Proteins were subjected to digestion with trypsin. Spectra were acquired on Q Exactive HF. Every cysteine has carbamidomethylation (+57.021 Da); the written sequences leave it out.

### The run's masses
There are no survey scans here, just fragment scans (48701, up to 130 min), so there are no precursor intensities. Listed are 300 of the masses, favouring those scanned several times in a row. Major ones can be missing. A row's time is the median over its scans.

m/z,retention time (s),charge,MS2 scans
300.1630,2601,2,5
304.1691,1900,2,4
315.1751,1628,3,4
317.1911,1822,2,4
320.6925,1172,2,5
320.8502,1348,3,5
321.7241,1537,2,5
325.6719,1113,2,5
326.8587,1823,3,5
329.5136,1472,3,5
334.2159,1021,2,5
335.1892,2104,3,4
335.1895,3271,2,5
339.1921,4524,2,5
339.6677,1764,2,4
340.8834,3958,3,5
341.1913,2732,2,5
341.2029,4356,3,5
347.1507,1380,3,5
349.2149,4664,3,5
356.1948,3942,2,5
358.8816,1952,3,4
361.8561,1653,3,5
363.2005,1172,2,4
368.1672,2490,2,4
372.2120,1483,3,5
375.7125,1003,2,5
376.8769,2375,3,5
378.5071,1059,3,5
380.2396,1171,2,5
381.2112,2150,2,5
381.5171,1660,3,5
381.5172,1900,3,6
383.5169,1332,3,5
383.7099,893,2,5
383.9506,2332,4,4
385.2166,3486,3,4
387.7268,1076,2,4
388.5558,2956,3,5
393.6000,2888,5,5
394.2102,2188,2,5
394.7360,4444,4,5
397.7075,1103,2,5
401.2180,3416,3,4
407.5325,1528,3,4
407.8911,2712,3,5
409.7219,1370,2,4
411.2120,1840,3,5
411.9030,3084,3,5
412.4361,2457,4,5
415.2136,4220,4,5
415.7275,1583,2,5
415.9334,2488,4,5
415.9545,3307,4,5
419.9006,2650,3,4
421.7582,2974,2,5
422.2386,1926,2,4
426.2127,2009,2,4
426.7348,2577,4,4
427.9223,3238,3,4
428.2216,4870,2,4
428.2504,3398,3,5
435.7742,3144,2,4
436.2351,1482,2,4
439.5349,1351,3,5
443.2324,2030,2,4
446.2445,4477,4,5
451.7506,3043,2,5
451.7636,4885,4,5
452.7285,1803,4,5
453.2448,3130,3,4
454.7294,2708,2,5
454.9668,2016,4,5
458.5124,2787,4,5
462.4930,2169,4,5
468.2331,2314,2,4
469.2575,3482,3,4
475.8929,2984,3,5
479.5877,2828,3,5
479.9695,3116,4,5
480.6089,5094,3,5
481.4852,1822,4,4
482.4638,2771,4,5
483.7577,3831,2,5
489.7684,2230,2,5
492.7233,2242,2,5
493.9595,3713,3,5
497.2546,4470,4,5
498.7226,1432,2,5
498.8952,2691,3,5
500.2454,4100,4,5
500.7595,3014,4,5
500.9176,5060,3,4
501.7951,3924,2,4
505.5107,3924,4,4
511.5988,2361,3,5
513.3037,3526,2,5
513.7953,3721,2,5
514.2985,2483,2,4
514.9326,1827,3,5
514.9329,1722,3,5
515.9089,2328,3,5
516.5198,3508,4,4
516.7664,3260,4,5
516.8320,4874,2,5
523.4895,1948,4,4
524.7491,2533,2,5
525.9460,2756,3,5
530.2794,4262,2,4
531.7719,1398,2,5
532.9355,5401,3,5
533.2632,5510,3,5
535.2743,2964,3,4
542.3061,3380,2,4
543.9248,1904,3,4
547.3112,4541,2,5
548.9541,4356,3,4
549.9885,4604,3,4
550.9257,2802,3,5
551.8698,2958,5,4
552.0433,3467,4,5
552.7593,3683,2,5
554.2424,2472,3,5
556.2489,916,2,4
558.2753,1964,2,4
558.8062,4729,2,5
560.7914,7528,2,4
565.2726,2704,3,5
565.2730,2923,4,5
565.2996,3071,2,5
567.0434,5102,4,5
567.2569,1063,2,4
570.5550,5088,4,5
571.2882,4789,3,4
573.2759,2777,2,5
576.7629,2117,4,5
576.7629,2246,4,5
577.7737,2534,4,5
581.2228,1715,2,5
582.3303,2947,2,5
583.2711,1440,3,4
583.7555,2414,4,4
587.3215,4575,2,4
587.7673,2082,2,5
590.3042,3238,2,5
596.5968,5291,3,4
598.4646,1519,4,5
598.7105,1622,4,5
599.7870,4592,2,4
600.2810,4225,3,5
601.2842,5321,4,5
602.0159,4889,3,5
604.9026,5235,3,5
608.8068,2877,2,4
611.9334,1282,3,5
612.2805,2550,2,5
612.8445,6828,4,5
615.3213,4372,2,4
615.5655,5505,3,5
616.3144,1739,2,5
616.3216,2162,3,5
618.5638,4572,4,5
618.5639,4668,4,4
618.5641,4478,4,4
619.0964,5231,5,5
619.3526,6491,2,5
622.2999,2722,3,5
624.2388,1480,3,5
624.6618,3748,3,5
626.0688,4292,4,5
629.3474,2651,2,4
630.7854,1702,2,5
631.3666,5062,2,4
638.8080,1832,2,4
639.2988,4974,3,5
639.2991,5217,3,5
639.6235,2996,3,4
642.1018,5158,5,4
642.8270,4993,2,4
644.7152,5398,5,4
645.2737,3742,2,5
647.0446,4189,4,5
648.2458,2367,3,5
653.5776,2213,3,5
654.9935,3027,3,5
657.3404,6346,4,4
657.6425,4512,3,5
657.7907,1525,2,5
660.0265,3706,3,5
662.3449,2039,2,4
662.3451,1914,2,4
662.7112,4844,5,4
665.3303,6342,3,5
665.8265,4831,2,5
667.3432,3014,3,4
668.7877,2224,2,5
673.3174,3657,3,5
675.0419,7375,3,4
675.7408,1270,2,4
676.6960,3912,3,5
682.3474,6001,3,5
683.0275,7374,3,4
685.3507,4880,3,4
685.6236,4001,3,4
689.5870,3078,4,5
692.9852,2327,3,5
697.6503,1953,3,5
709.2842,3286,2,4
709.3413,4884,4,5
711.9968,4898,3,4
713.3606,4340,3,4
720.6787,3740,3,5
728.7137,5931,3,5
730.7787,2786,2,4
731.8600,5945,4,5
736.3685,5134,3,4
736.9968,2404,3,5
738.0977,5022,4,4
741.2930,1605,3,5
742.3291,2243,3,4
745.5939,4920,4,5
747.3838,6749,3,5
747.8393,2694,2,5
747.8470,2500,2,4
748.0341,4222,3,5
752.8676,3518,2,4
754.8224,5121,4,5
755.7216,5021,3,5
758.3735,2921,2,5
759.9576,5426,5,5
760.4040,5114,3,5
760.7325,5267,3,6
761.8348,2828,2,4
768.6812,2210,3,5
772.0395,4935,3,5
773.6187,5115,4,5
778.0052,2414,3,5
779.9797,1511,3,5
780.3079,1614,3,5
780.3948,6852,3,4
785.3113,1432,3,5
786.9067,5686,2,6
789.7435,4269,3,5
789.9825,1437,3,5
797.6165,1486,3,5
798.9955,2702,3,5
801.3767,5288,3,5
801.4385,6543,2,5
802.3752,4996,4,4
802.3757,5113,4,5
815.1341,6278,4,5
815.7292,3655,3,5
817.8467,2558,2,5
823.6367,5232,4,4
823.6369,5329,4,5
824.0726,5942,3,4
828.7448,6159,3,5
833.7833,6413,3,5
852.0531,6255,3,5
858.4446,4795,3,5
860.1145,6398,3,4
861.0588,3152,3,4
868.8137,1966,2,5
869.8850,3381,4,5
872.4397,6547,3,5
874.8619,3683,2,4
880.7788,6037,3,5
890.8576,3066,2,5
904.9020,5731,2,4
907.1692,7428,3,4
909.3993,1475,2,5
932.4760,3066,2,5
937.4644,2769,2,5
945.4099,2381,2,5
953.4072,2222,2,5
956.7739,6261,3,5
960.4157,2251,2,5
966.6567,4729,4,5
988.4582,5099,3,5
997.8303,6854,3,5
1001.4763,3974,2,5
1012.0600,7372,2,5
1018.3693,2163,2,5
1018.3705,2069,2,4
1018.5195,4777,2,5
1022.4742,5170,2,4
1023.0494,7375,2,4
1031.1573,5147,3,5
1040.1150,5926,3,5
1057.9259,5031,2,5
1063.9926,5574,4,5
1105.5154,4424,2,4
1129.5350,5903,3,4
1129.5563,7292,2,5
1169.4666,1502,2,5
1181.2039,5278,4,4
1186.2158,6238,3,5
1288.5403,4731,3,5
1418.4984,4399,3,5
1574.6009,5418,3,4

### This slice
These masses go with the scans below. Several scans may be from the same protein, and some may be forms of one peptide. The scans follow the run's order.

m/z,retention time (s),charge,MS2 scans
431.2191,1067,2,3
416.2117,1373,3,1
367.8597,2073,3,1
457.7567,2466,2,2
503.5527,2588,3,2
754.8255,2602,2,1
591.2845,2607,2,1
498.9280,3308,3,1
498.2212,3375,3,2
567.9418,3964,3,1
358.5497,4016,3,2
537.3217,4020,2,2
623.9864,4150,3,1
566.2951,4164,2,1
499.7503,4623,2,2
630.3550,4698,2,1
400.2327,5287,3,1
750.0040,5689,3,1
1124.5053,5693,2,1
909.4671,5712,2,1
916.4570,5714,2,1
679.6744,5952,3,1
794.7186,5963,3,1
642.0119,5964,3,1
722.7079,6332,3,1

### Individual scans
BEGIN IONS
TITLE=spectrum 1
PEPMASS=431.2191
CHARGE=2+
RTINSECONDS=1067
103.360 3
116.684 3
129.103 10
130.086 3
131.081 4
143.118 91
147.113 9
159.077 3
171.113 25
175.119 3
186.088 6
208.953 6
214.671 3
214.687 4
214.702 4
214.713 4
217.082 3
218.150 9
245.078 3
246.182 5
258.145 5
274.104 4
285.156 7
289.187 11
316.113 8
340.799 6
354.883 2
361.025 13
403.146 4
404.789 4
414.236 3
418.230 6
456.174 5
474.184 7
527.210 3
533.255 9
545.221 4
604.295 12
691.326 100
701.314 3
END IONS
Ion assignments: 691.326 y7, 143.118 a2, 171.113 b2, 604.295 y6, 289.187 y3, 129.103 y1-H2O, 218.150 y2, 533.255 y5, 147.113 y1, 316.113 int ADE, 418.230 y4, 258.145 b3, 403.146 int SADE, 274.104 int SAD, 131.081 int SA-CO, 159.077 int SA, 217.082 int DE-CO, 245.078 int DE, 130.086 y1-NH3
Candidate peptides:
#1 AVSADEAAK	0.99

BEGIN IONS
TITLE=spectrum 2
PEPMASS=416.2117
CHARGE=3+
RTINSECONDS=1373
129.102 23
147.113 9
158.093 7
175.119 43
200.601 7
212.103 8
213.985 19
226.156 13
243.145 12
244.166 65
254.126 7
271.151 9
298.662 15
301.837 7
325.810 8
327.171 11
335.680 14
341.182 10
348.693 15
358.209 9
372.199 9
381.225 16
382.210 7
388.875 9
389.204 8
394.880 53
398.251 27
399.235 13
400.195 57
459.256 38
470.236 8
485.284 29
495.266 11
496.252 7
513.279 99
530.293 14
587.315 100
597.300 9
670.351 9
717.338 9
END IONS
Ion assignments: 587.315 y6, 513.279 b4, 244.166 y2, 400.195 b3, 394.880 precursor-CH4SO+++, 459.256 y4, 485.284 a4, 129.102 y1-H2O, 381.225 int REL-H2O, 530.293 y5, 226.156 y2-H2O, 399.235 int REL, 495.266 b4-H2O, 341.182 y3-NH3, 372.199 a3, 147.113 y1, 271.151 b2, 670.351 y7-CH4SO, 717.338 b6, 358.209 y3, 212.103 int NP, 496.252 b4-NH3, 200.601 b3++, 254.126 b2-NH3
Candidate peptides:
#1 NRELM[+15.9949]GATNPK	0.99

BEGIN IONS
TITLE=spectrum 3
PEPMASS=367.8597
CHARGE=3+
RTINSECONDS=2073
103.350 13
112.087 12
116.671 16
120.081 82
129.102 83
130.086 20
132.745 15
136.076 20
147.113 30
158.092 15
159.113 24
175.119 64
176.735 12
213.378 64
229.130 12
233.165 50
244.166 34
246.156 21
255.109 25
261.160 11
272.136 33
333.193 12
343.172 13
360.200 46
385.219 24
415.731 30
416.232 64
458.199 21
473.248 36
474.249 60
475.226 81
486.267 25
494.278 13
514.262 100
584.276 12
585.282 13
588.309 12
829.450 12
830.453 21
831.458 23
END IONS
Ion assignments: 514.262 b4, 475.226 y4, 175.119 y1, 360.200 y3, 272.136 b2, 255.109 b2-NH3, 486.267 a4, 385.219 b3, 458.199 y4-NH3, 246.156 y2, 158.092 y1-NH3, 343.172 y3-NH3, 112.087 Imm-R-NH3, 588.309 y5, 229.130 y2-NH3
Candidate peptides:
#1 N[+0.9840]RLEIDNAR	0.98

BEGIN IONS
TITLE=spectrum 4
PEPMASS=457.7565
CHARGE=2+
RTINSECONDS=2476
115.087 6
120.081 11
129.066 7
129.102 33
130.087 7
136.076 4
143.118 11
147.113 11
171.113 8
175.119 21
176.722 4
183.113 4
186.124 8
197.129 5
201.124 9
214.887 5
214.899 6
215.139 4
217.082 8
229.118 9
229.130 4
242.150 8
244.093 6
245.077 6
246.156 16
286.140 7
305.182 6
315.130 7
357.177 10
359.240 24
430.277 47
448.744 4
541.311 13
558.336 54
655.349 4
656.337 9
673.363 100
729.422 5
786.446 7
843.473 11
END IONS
Ion assignments: 673.363 y6, 558.336 y5, 430.277 y4, 359.240 y3, 175.119 y1, 246.156 y2, 541.311 y5-NH3, 843.473 y8, 143.118 int GL-CO, 357.177 b4, 229.118 int LD, 656.337 y6-NH3, 201.124 int LD-CO, 171.113 int GL, 242.150 b3, 315.130 int DQA, 786.446 y7, 129.066 b2, 286.140 int GLD, 244.093 int DQ, 229.130 y2-NH3, 655.349 y6-H2O
Candidate peptides:
#1 AGLDQAIAR	0.99

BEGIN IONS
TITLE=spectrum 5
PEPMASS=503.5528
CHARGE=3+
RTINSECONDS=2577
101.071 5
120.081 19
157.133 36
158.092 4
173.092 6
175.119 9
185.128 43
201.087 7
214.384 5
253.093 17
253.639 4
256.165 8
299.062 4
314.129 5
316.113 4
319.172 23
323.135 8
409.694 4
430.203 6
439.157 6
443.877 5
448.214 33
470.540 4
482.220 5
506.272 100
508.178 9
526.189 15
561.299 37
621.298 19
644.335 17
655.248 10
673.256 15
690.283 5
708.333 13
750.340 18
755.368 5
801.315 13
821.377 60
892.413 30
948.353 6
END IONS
Ion assignments: 561.299 y5, 448.214 y4, 319.172 y3, 120.081 Imm-F, 253.093 b2, 644.335 y6-CH4SO, 526.189 b5, 673.256 b6, 708.333 y6, 801.315 b7, 655.248 b6-H2O, 508.178 b5-H2O, 175.119 y1, 439.157 b4, 430.203 y4-H2O, 948.353 b8, 101.071 Imm-Q, 482.220 precursor-CH4SO+++, 409.694 y7-H2O++, 158.092 y1-NH3
Candidate peptides:
#1 DHGESFQM[+15.9949]LESGR	0.99

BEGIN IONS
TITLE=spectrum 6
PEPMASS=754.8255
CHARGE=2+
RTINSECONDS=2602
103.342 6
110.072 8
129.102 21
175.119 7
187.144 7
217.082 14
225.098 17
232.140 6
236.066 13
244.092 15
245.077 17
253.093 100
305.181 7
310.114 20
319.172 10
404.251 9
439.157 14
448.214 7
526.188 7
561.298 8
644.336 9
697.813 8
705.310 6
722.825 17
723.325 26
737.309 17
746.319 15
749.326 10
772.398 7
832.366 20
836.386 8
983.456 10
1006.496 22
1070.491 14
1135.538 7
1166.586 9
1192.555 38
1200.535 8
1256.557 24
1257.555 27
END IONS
The same neutral mass as scan 5, at another charge and at about the same time. Recurring here: scan 5's b2, b4, b5, y1, y3, y4 and y5.
Ion assignments: 253.093 b2, 1192.555 y11-CH4SO, 1257.555 y11 M+1, 723.325 precursor-CH4SO++ M+1, 1256.557 y11, 1006.496 y9-CH4SO, 310.114 b3, 225.098 a2, 722.825 precursor-CH4SO++, 1070.491 y9, 217.082 int ES, 439.157 b4, 983.456 y8, 319.172 y3, 644.336 y6-CH4SO, 836.386 y7, 561.298 y5, 110.072 Imm-H, 1135.538 y10-CH4SO, 772.398 y7-CH4SO, 448.214 y4, 526.188 b5, 175.119 y1, 232.140 y2
Candidate peptides:
#1 DHGESFQM[+15.9949]LESGR	0.99

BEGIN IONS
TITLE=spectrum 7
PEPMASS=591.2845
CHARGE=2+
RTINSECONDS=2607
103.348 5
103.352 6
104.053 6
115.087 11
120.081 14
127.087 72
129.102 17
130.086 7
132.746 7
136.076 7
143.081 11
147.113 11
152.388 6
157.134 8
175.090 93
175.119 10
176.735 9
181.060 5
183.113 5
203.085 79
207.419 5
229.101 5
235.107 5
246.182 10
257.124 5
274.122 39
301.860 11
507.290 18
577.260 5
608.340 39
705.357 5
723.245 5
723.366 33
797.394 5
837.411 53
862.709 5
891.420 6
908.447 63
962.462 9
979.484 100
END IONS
Ion assignments: 979.484 y10, 175.090 a2, 203.085 b2, 908.447 y9, 837.411 y8, 274.122 b3, 608.340 y6, 723.366 y7, 507.290 y5, 129.102 y1-H2O, 120.081 Imm-F, 143.081 int AA, 115.087 int AA-CO, 147.113 y1, 246.182 y2, 962.462 y10-NH3, 130.086 y1-NH3, 891.420 y9-NH3, 104.053 Imm-M, 257.124 int AAN, 705.357 y7-H2O
Candidate peptides:
#1 AMAANDTGGFVK	0.99

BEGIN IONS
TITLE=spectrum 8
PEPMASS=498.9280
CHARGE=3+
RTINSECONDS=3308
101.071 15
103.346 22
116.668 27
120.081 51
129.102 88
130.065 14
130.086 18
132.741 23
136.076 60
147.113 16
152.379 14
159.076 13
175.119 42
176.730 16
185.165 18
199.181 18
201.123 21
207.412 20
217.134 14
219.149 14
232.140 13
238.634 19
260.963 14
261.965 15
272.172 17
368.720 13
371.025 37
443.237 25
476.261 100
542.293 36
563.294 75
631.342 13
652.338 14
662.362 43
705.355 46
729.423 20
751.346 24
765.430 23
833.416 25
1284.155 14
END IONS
Ion assignments: 476.261 y4, 563.294 y5, 136.076 Imm-Y, 120.081 Imm-F, 705.355 b6, 662.362 y6, 175.119 y1, 542.293 b5, 833.416 b7, 238.634 y4++, 101.071 Imm-Q, 232.140 y2
Candidate peptides:
#1 KNVE[+14.0157]GYQVSPFGR	0.85

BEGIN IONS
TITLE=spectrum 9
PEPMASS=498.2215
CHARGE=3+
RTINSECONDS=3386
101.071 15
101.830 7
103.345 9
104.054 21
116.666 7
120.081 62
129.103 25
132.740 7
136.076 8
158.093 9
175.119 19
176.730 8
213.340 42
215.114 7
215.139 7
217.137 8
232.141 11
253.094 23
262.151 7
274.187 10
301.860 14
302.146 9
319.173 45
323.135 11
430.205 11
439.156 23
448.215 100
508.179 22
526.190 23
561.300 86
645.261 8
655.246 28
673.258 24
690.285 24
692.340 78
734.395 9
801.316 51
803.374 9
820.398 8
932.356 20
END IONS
Against scan 6, this peptide measures about 15.99 Da lighter. Shared peaks include that scan's b2, b4, b5, y1, y2, y3, y4 and y5. Moved by the same mass: that scan's y7 to 820.398.
Ion assignments: 448.215 y4, 561.300 y5, 692.340 y6, 120.081 Imm-F, 801.316 b7, 319.173 y3, 655.246 b6-H2O, 673.258 b6, 526.190 b5, 253.094 b2, 439.156 b4, 508.179 b5-H2O, 104.054 Imm-M, 932.356 b8, 175.119 y1, 101.071 Imm-Q, 430.205 y4-H2O, 232.141 y2, 158.093 y1-NH3, 803.374 y7-NH3, 302.146 y3-NH3, 820.398 y7, 645.261 a6, 215.114 y2-NH3
Candidate peptides:
#1 DHGESFQMLESGR	0.99

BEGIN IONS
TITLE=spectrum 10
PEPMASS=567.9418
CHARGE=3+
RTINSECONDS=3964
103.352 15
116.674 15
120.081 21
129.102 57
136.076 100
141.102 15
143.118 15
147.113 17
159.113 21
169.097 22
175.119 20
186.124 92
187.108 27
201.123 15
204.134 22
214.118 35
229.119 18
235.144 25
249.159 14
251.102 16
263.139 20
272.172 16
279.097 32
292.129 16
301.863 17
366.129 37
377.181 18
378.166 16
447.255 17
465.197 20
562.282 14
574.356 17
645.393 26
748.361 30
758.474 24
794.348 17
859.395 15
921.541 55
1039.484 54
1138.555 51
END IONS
Ion assignments: 136.076 Imm-Y, 186.124 y2-H2O, 129.102 y1-H2O, 1039.484 y8, 1138.555 y9, 366.129 int SDY, 748.361 y6, 187.108 b2, 169.097 b2-H2O, 204.134 y2, 159.113 a2, 465.197 b4, 147.113 y1, 447.255 y4, 378.166 int DYV, 859.395 y7-NH3, 562.282 y5
Candidate peptides:
#1 VSDYVVYQWDKDGK	0.99

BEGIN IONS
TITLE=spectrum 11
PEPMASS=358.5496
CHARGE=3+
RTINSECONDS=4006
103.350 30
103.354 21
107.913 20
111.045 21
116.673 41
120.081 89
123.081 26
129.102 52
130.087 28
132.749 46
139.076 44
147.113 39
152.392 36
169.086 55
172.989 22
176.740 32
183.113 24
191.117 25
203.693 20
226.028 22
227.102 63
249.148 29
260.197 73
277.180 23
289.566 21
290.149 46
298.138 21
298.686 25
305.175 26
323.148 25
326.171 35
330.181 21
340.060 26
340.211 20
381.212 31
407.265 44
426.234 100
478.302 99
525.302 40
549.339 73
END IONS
Ion assignments: 426.234 b4, 478.302 y4, 120.081 Imm-F, 549.339 y5, 260.197 y2, 129.102 y1-H2O, 290.149 int AAF, 407.265 y3, 525.302 b5, 147.113 y1, 326.171 int PEV, 130.087 y1-NH3, 183.113 b2-NH3, 298.138 int APE
Candidate peptides:
#1 KAPEVAAFLK	0.99

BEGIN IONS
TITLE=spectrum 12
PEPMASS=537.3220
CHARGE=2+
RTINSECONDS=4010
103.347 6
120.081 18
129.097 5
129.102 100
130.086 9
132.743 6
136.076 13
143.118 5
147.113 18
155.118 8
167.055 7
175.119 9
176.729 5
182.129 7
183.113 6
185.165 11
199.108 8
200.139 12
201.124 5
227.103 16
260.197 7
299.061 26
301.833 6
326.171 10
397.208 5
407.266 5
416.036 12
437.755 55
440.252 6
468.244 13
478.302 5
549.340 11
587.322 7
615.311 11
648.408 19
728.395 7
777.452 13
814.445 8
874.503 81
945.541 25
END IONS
Same neutral mass as scan 11, in a different charge state and at about the same time. Shared peaks include scan 11's y1, y2, y3, y4 and y5.
Ion assignments: 129.102 y1-H2O, 874.503 y8, 437.755 y8++, 945.541 y9, 648.408 y6, 147.113 y1, 120.081 Imm-F, 227.103 int PE, 777.452 y7, 468.244 int PEVAA, 200.139 b2, 549.340 y5, 615.311 int PEVAAF, 326.171 int PEV, 130.086 y1-NH3, 814.445 b8, 199.108 int PE-CO, 182.129 b2-H2O, 260.197 y2, 183.113 b2-NH3, 407.266 y3, 478.302 y4, 397.208 int APEV
Candidate peptides:
#1 KAPEVAAFLK	0.99

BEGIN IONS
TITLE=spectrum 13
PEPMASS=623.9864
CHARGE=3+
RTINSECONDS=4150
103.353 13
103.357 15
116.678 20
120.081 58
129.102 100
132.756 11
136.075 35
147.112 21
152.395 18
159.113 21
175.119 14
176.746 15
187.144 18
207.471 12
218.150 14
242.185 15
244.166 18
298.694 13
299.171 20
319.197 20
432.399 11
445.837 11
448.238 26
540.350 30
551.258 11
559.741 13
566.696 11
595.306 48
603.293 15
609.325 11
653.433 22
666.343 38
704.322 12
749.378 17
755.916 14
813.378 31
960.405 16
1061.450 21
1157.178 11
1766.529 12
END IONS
Ion assignments: 129.102 y1-H2O, 120.081 Imm-F, 595.306 y5, 813.378 y7, 540.350 b5, 448.238 y4, 653.433 b6, 147.112 y1, 319.197 y3, 299.171 int LNA, 960.405 y8, 242.185 b2, 218.150 y2
Candidate peptides:
#1 LKLNAIEQM[+15.9949]MSFETAK	0.98

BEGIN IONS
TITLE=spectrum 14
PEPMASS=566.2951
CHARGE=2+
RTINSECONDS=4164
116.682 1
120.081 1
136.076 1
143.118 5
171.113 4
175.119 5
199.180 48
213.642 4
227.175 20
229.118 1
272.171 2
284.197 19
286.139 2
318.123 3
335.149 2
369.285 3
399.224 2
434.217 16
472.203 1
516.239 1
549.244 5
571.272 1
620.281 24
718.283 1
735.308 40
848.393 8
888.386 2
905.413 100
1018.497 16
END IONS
Ion assignments: 905.413 y8, 199.180 a2, 735.308 y6, 620.281 y5, 227.175 b2, 284.197 b3, 434.217 y3, 1018.497 y9, 848.393 y7, 175.119 y1, 549.244 y4, 143.118 int LG-CO, 171.113 int LG, 318.123 y2-NH3, 888.386 y8-NH3, 399.224 int LGID, 335.149 y2, 286.139 int GID, 718.283 y6-NH3, 229.118 int ID
Candidate peptides:
#1 ILGIDADVCR	0.99

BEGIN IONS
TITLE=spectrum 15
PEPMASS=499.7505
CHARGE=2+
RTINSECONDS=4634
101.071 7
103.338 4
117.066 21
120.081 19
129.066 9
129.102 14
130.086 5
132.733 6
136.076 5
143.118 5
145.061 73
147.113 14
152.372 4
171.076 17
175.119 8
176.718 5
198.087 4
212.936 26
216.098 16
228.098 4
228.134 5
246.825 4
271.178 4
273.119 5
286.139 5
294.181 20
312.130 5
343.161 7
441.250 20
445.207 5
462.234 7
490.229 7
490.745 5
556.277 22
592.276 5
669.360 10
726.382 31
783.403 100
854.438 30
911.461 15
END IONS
Ion assignments: 783.403 y7, 145.061 b2, 726.382 y6, 854.438 y8, 556.277 y4, 117.066 a2, 441.250 y3, 294.181 y2, 120.081 Imm-F, 216.098 b3, 911.461 y9, 129.102 y1-H2O, 147.113 y1, 669.360 y5, 129.066 int GA, 343.161 int GGID, 101.071 int GA-CO, 490.745 precursor-H2O++, 273.119 b4, 130.086 y1-NH3, 286.139 int GID, 228.134 int GGI, 312.130 b5-H2O, 198.087 b3-H2O
Candidate peptides:
#1 SGAGGIDFFK	0.99

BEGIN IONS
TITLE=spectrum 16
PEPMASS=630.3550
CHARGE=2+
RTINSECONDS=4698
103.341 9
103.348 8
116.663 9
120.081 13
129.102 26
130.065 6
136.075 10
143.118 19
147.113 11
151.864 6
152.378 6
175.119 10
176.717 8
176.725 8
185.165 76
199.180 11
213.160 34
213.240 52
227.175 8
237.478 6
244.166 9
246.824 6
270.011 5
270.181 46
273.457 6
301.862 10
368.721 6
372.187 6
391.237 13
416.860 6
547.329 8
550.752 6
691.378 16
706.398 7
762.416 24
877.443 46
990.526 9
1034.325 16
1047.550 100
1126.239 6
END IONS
Ion assignments: 1047.550 y11, 185.165 a2, 877.443 y9, 270.181 b3, 213.160 b2, 129.102 y1-H2O, 762.416 y8, 691.378 y7, 391.237 y3, 147.113 y1, 990.526 y10, 547.329 y5
Candidate peptides:
#1 IVGIDAGSGVMLK	0.99

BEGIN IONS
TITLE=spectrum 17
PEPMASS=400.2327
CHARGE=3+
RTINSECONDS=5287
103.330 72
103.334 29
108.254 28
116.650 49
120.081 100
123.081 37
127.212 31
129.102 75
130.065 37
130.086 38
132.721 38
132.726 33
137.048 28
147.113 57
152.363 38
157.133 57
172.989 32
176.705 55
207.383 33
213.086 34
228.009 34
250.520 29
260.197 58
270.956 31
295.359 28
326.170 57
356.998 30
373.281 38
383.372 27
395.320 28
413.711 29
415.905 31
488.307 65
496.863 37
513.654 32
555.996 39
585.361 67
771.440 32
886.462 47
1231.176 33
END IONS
Ion assignments: 129.102 y1-H2O, 585.361 y5, 488.307 y4, 260.197 y2, 326.170 int PDL, 147.113 y1, 157.133 a2, 886.462 y7, 373.281 y3, 130.086 y1-NH3, 771.440 y6, 413.711 b7++
Candidate peptides:
#1 ALKDWPDLLK	0.99

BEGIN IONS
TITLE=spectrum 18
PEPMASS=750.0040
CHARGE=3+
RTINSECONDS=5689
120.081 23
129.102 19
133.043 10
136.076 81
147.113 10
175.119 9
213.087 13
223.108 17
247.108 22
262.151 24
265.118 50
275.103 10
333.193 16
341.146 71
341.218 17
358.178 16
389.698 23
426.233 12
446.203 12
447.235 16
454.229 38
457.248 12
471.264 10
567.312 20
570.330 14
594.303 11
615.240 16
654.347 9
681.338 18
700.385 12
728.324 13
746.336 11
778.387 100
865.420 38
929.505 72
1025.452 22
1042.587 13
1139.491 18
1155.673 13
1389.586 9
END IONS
Ion assignments: 778.387 y6, 136.076 Imm-Y, 341.146 int PDQ, 265.118 a2, 865.420 y7, 454.229 int PDQL, 120.081 Imm-F, 389.698 y6++, 1025.452 y8, 567.312 int PDQLL, 129.102 y1-H2O, 1139.491 y9, 681.338 y5, 615.240 b5-H2O, 333.193 y2, 447.235 y3, 213.087 int PD, 728.324 b6-H2O, 446.203 int PSFN, 746.336 b6, 594.303 y4, 147.113 y1, 133.043 Imm-C(cam), 275.103 b2-H2O, 654.347 int PDQLLS, 1389.586 y11
Candidate peptides:
#1 EYPDQLLSYNCSPSFNWK	0.99

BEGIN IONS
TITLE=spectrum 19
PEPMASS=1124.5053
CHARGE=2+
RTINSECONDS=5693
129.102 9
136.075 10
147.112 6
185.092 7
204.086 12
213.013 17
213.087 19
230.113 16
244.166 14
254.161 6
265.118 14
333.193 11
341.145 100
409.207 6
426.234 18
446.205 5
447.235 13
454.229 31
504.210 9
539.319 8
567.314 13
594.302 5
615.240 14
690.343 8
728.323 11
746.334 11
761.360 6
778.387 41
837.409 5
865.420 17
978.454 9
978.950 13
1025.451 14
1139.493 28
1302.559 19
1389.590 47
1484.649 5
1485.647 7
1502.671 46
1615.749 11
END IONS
The same neutral mass as scan 18, at another charge and at about the same time. Recurring here: that scan's y2, y3, y4, y6, y7, y8, y9 and y11.
Ion assignments: 341.145 int PDQ, 1389.590 y11, 1502.671 y12, 778.387 y6, 454.229 int PDQL, 1139.493 y9, 1302.559 y10, 213.087 int PD, 865.420 y7, 615.240 b5-H2O, 265.118 a2, 1025.451 y8, 447.235 y3, 978.950 y16++ M+1, 567.314 int PDQLL, 746.334 b6, 333.193 y2, 728.323 b6-H2O, 1615.749 y13, 136.075 Imm-Y, 504.210 int YPDQ, 978.454 y16++, 129.102 y1-H2O, 1485.647 y12-NH3, 185.092 int SP, 147.112 y1, 761.360 y6-NH3, 1484.649 y12-H2O, 594.302 y4, 446.205 int PSFN
Candidate peptides:
#1 EYPDQLLSYNCSPSFNWK	0.99

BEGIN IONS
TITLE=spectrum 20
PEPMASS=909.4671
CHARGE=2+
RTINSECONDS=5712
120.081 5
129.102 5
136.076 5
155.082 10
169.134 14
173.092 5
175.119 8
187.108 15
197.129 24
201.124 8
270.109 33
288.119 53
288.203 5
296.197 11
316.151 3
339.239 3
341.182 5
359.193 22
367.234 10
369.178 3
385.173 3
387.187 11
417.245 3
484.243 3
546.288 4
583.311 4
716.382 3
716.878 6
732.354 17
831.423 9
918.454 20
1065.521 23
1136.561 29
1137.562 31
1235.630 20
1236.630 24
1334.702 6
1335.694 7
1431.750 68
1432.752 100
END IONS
Ion assignments: 1432.752 y13 M+1, 1431.750 y13, 288.119 b3, 270.109 b3-H2O, 1137.562 y10 M+1, 1136.561 y10, 1236.630 y11 M+1, 197.129 int VP, 1065.521 y9, 359.193 a4, 918.454 y8, 1235.630 y11, 732.354 y6, 187.108 int SV, 169.134 int VP-CO, 387.187 b4, 296.197 int VPV, 367.234 int PVVA, 155.082 b2-H2O, 831.423 y7, 175.119 y1, 1335.694 y12 M+1, 1334.702 y12, 120.081 Imm-F, 288.203 y2, 173.092 b2, 546.288 y4, 583.311 b6, 316.151 int TDV, 484.243 b5, 369.178 b4-H2O, 716.382 y13++, 417.245 y3
Candidate peptides:
#1 ATDVPVVAFSVGEEELR	0.99

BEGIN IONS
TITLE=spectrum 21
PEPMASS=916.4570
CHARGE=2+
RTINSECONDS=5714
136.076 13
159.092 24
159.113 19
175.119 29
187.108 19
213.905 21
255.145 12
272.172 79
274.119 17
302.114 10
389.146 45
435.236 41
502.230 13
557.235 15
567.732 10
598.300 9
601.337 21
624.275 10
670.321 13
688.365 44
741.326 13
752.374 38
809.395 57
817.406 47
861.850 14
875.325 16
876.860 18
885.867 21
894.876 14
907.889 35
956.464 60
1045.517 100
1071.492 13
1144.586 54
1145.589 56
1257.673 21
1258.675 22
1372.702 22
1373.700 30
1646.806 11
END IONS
Ion assignments: 1045.517 y9, 1145.589 y10 M+1, 1144.586 y10, 817.406 y7, 389.146 int SWD, 688.365 y6, 1373.700 y12 M+1, 175.119 y1, 159.092 Imm-W, 1372.702 y12, 1258.675 y11 M+1, 601.337 y5, 1257.673 y11, 159.113 a2, 187.108 b2, 557.235 b5-H2O, 502.230 int SWDL, 670.321 b6-H2O
Candidate peptides:
#1 SVSWDLVEVESPELSR	0.99

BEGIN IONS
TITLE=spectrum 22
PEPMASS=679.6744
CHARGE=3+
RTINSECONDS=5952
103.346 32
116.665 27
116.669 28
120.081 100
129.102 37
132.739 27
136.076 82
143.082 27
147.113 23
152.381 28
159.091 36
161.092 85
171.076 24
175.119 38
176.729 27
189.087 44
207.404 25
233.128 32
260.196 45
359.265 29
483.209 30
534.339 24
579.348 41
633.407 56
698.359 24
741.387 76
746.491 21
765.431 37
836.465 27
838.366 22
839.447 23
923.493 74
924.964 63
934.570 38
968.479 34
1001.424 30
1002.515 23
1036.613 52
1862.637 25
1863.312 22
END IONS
Ion assignments: 161.092 a2, 136.076 Imm-Y, 923.493 y8, 924.964 y16++, 260.196 y2, 189.087 b2, 579.348 y5, 129.102 y1-H2O, 765.431 y6, 159.091 Imm-W, 968.479 y17++, 1001.424 b9, 359.265 y3, 836.465 y7, 171.076 b2-H2O, 147.113 y1, 838.366 b8
Candidate peptides:
#1 TSGN[+0.9840]GRYTYLSAWGYVLK	0.90

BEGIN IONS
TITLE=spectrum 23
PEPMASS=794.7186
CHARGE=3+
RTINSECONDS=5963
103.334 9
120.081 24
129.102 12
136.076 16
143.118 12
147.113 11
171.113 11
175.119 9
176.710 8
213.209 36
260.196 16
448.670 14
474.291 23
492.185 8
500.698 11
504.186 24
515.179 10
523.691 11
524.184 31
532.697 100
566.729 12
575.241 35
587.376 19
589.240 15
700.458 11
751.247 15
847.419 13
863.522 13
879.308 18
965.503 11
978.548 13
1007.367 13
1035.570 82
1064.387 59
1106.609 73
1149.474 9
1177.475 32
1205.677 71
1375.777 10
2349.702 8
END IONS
Ion assignments: none made
Candidate peptides: not identified

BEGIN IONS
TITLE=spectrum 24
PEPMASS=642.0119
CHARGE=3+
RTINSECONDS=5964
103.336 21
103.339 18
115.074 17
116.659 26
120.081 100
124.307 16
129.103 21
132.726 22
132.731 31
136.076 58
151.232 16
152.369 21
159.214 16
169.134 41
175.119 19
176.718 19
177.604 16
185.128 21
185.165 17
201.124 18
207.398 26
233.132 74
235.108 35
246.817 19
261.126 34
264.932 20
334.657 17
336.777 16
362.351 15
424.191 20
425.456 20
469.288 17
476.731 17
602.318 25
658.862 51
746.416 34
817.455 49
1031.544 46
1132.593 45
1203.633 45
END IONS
Ion assignments: 233.132 a2, 136.076 Imm-Y, 658.862 y12++, 817.455 y7, 1031.544 y9, 1203.633 y11, 1132.593 y10, 235.108 int YA, 746.416 y6, 261.126 b2, 602.318 y11++, 185.128 int AI, 424.191 b3, 175.119 y1, 201.124 int SL
Candidate peptides:
#1 M[+15.9949]LYAIIATDVANSLEKR	0.99

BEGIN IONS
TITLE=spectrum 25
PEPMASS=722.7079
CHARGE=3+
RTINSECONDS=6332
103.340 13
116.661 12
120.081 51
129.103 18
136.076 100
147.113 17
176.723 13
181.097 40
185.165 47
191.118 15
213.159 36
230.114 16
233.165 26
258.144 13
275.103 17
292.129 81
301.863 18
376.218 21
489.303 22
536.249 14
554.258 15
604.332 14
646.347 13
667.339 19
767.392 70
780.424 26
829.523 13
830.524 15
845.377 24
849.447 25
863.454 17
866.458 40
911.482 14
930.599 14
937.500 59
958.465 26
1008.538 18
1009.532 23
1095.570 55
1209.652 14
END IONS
Ion assignments: 136.076 Imm-Y, 292.129 b2, 767.392 y6, 937.500 y8, 1095.570 y10, 866.458 y7, 958.465 b9, 845.377 b8, 489.303 y4, 376.218 y3, 129.103 y1-H2O, 1008.538 y9, 147.113 y1, 275.103 b2-NH3, 230.114 int TQ, 554.258 int PPGSNT, 604.332 y5, 258.144 y2-NH3
Candidate peptides:
#1 YQPPGSNTLLSAAVYDLTQK	0.99

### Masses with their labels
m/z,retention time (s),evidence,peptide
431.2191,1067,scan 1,AVSADEAAK
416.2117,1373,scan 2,NRELM[+15.9949]GATNPK
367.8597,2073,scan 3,N[+0.9840]RLEIDNAR
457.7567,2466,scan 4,AGLDQAIAR
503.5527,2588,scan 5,DHGESFQM[+15.9949]LESGR
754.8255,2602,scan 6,DHGESFQM[+15.9949]LESGR
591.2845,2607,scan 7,AMAANDTGGFVK
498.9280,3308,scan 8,KNVE[+14.0157]GYQVSPFGR
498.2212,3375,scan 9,DHGESFQMLESGR
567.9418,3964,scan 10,VSDYVVYQWDKDGK
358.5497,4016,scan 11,KAPEVAAFLK
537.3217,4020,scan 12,KAPEVAAFLK
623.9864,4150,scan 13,LKLNAIEQM[+15.9949]MSFETAK
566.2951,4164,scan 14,ILGIDADVCR
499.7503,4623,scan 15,SGAGGIDFFK
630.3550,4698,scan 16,IVGIDAGSGVMLK
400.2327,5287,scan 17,ALKDWPDLLK
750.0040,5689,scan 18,EYPDQLLSYNCSPSFNWK
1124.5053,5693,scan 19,EYPDQLLSYNCSPSFNWK
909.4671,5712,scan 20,ATDVPVVAFSVGEEELR
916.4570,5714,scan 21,SVSWDLVEVESPELSR
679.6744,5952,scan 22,TSGN[+0.9840]GRYTYLSAWGYVLK
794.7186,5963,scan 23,not assigned
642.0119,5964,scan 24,M[+15.9949]LYAIIATDVANSLEKR
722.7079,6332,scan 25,YQPPGSNTLLSAAVYDLTQK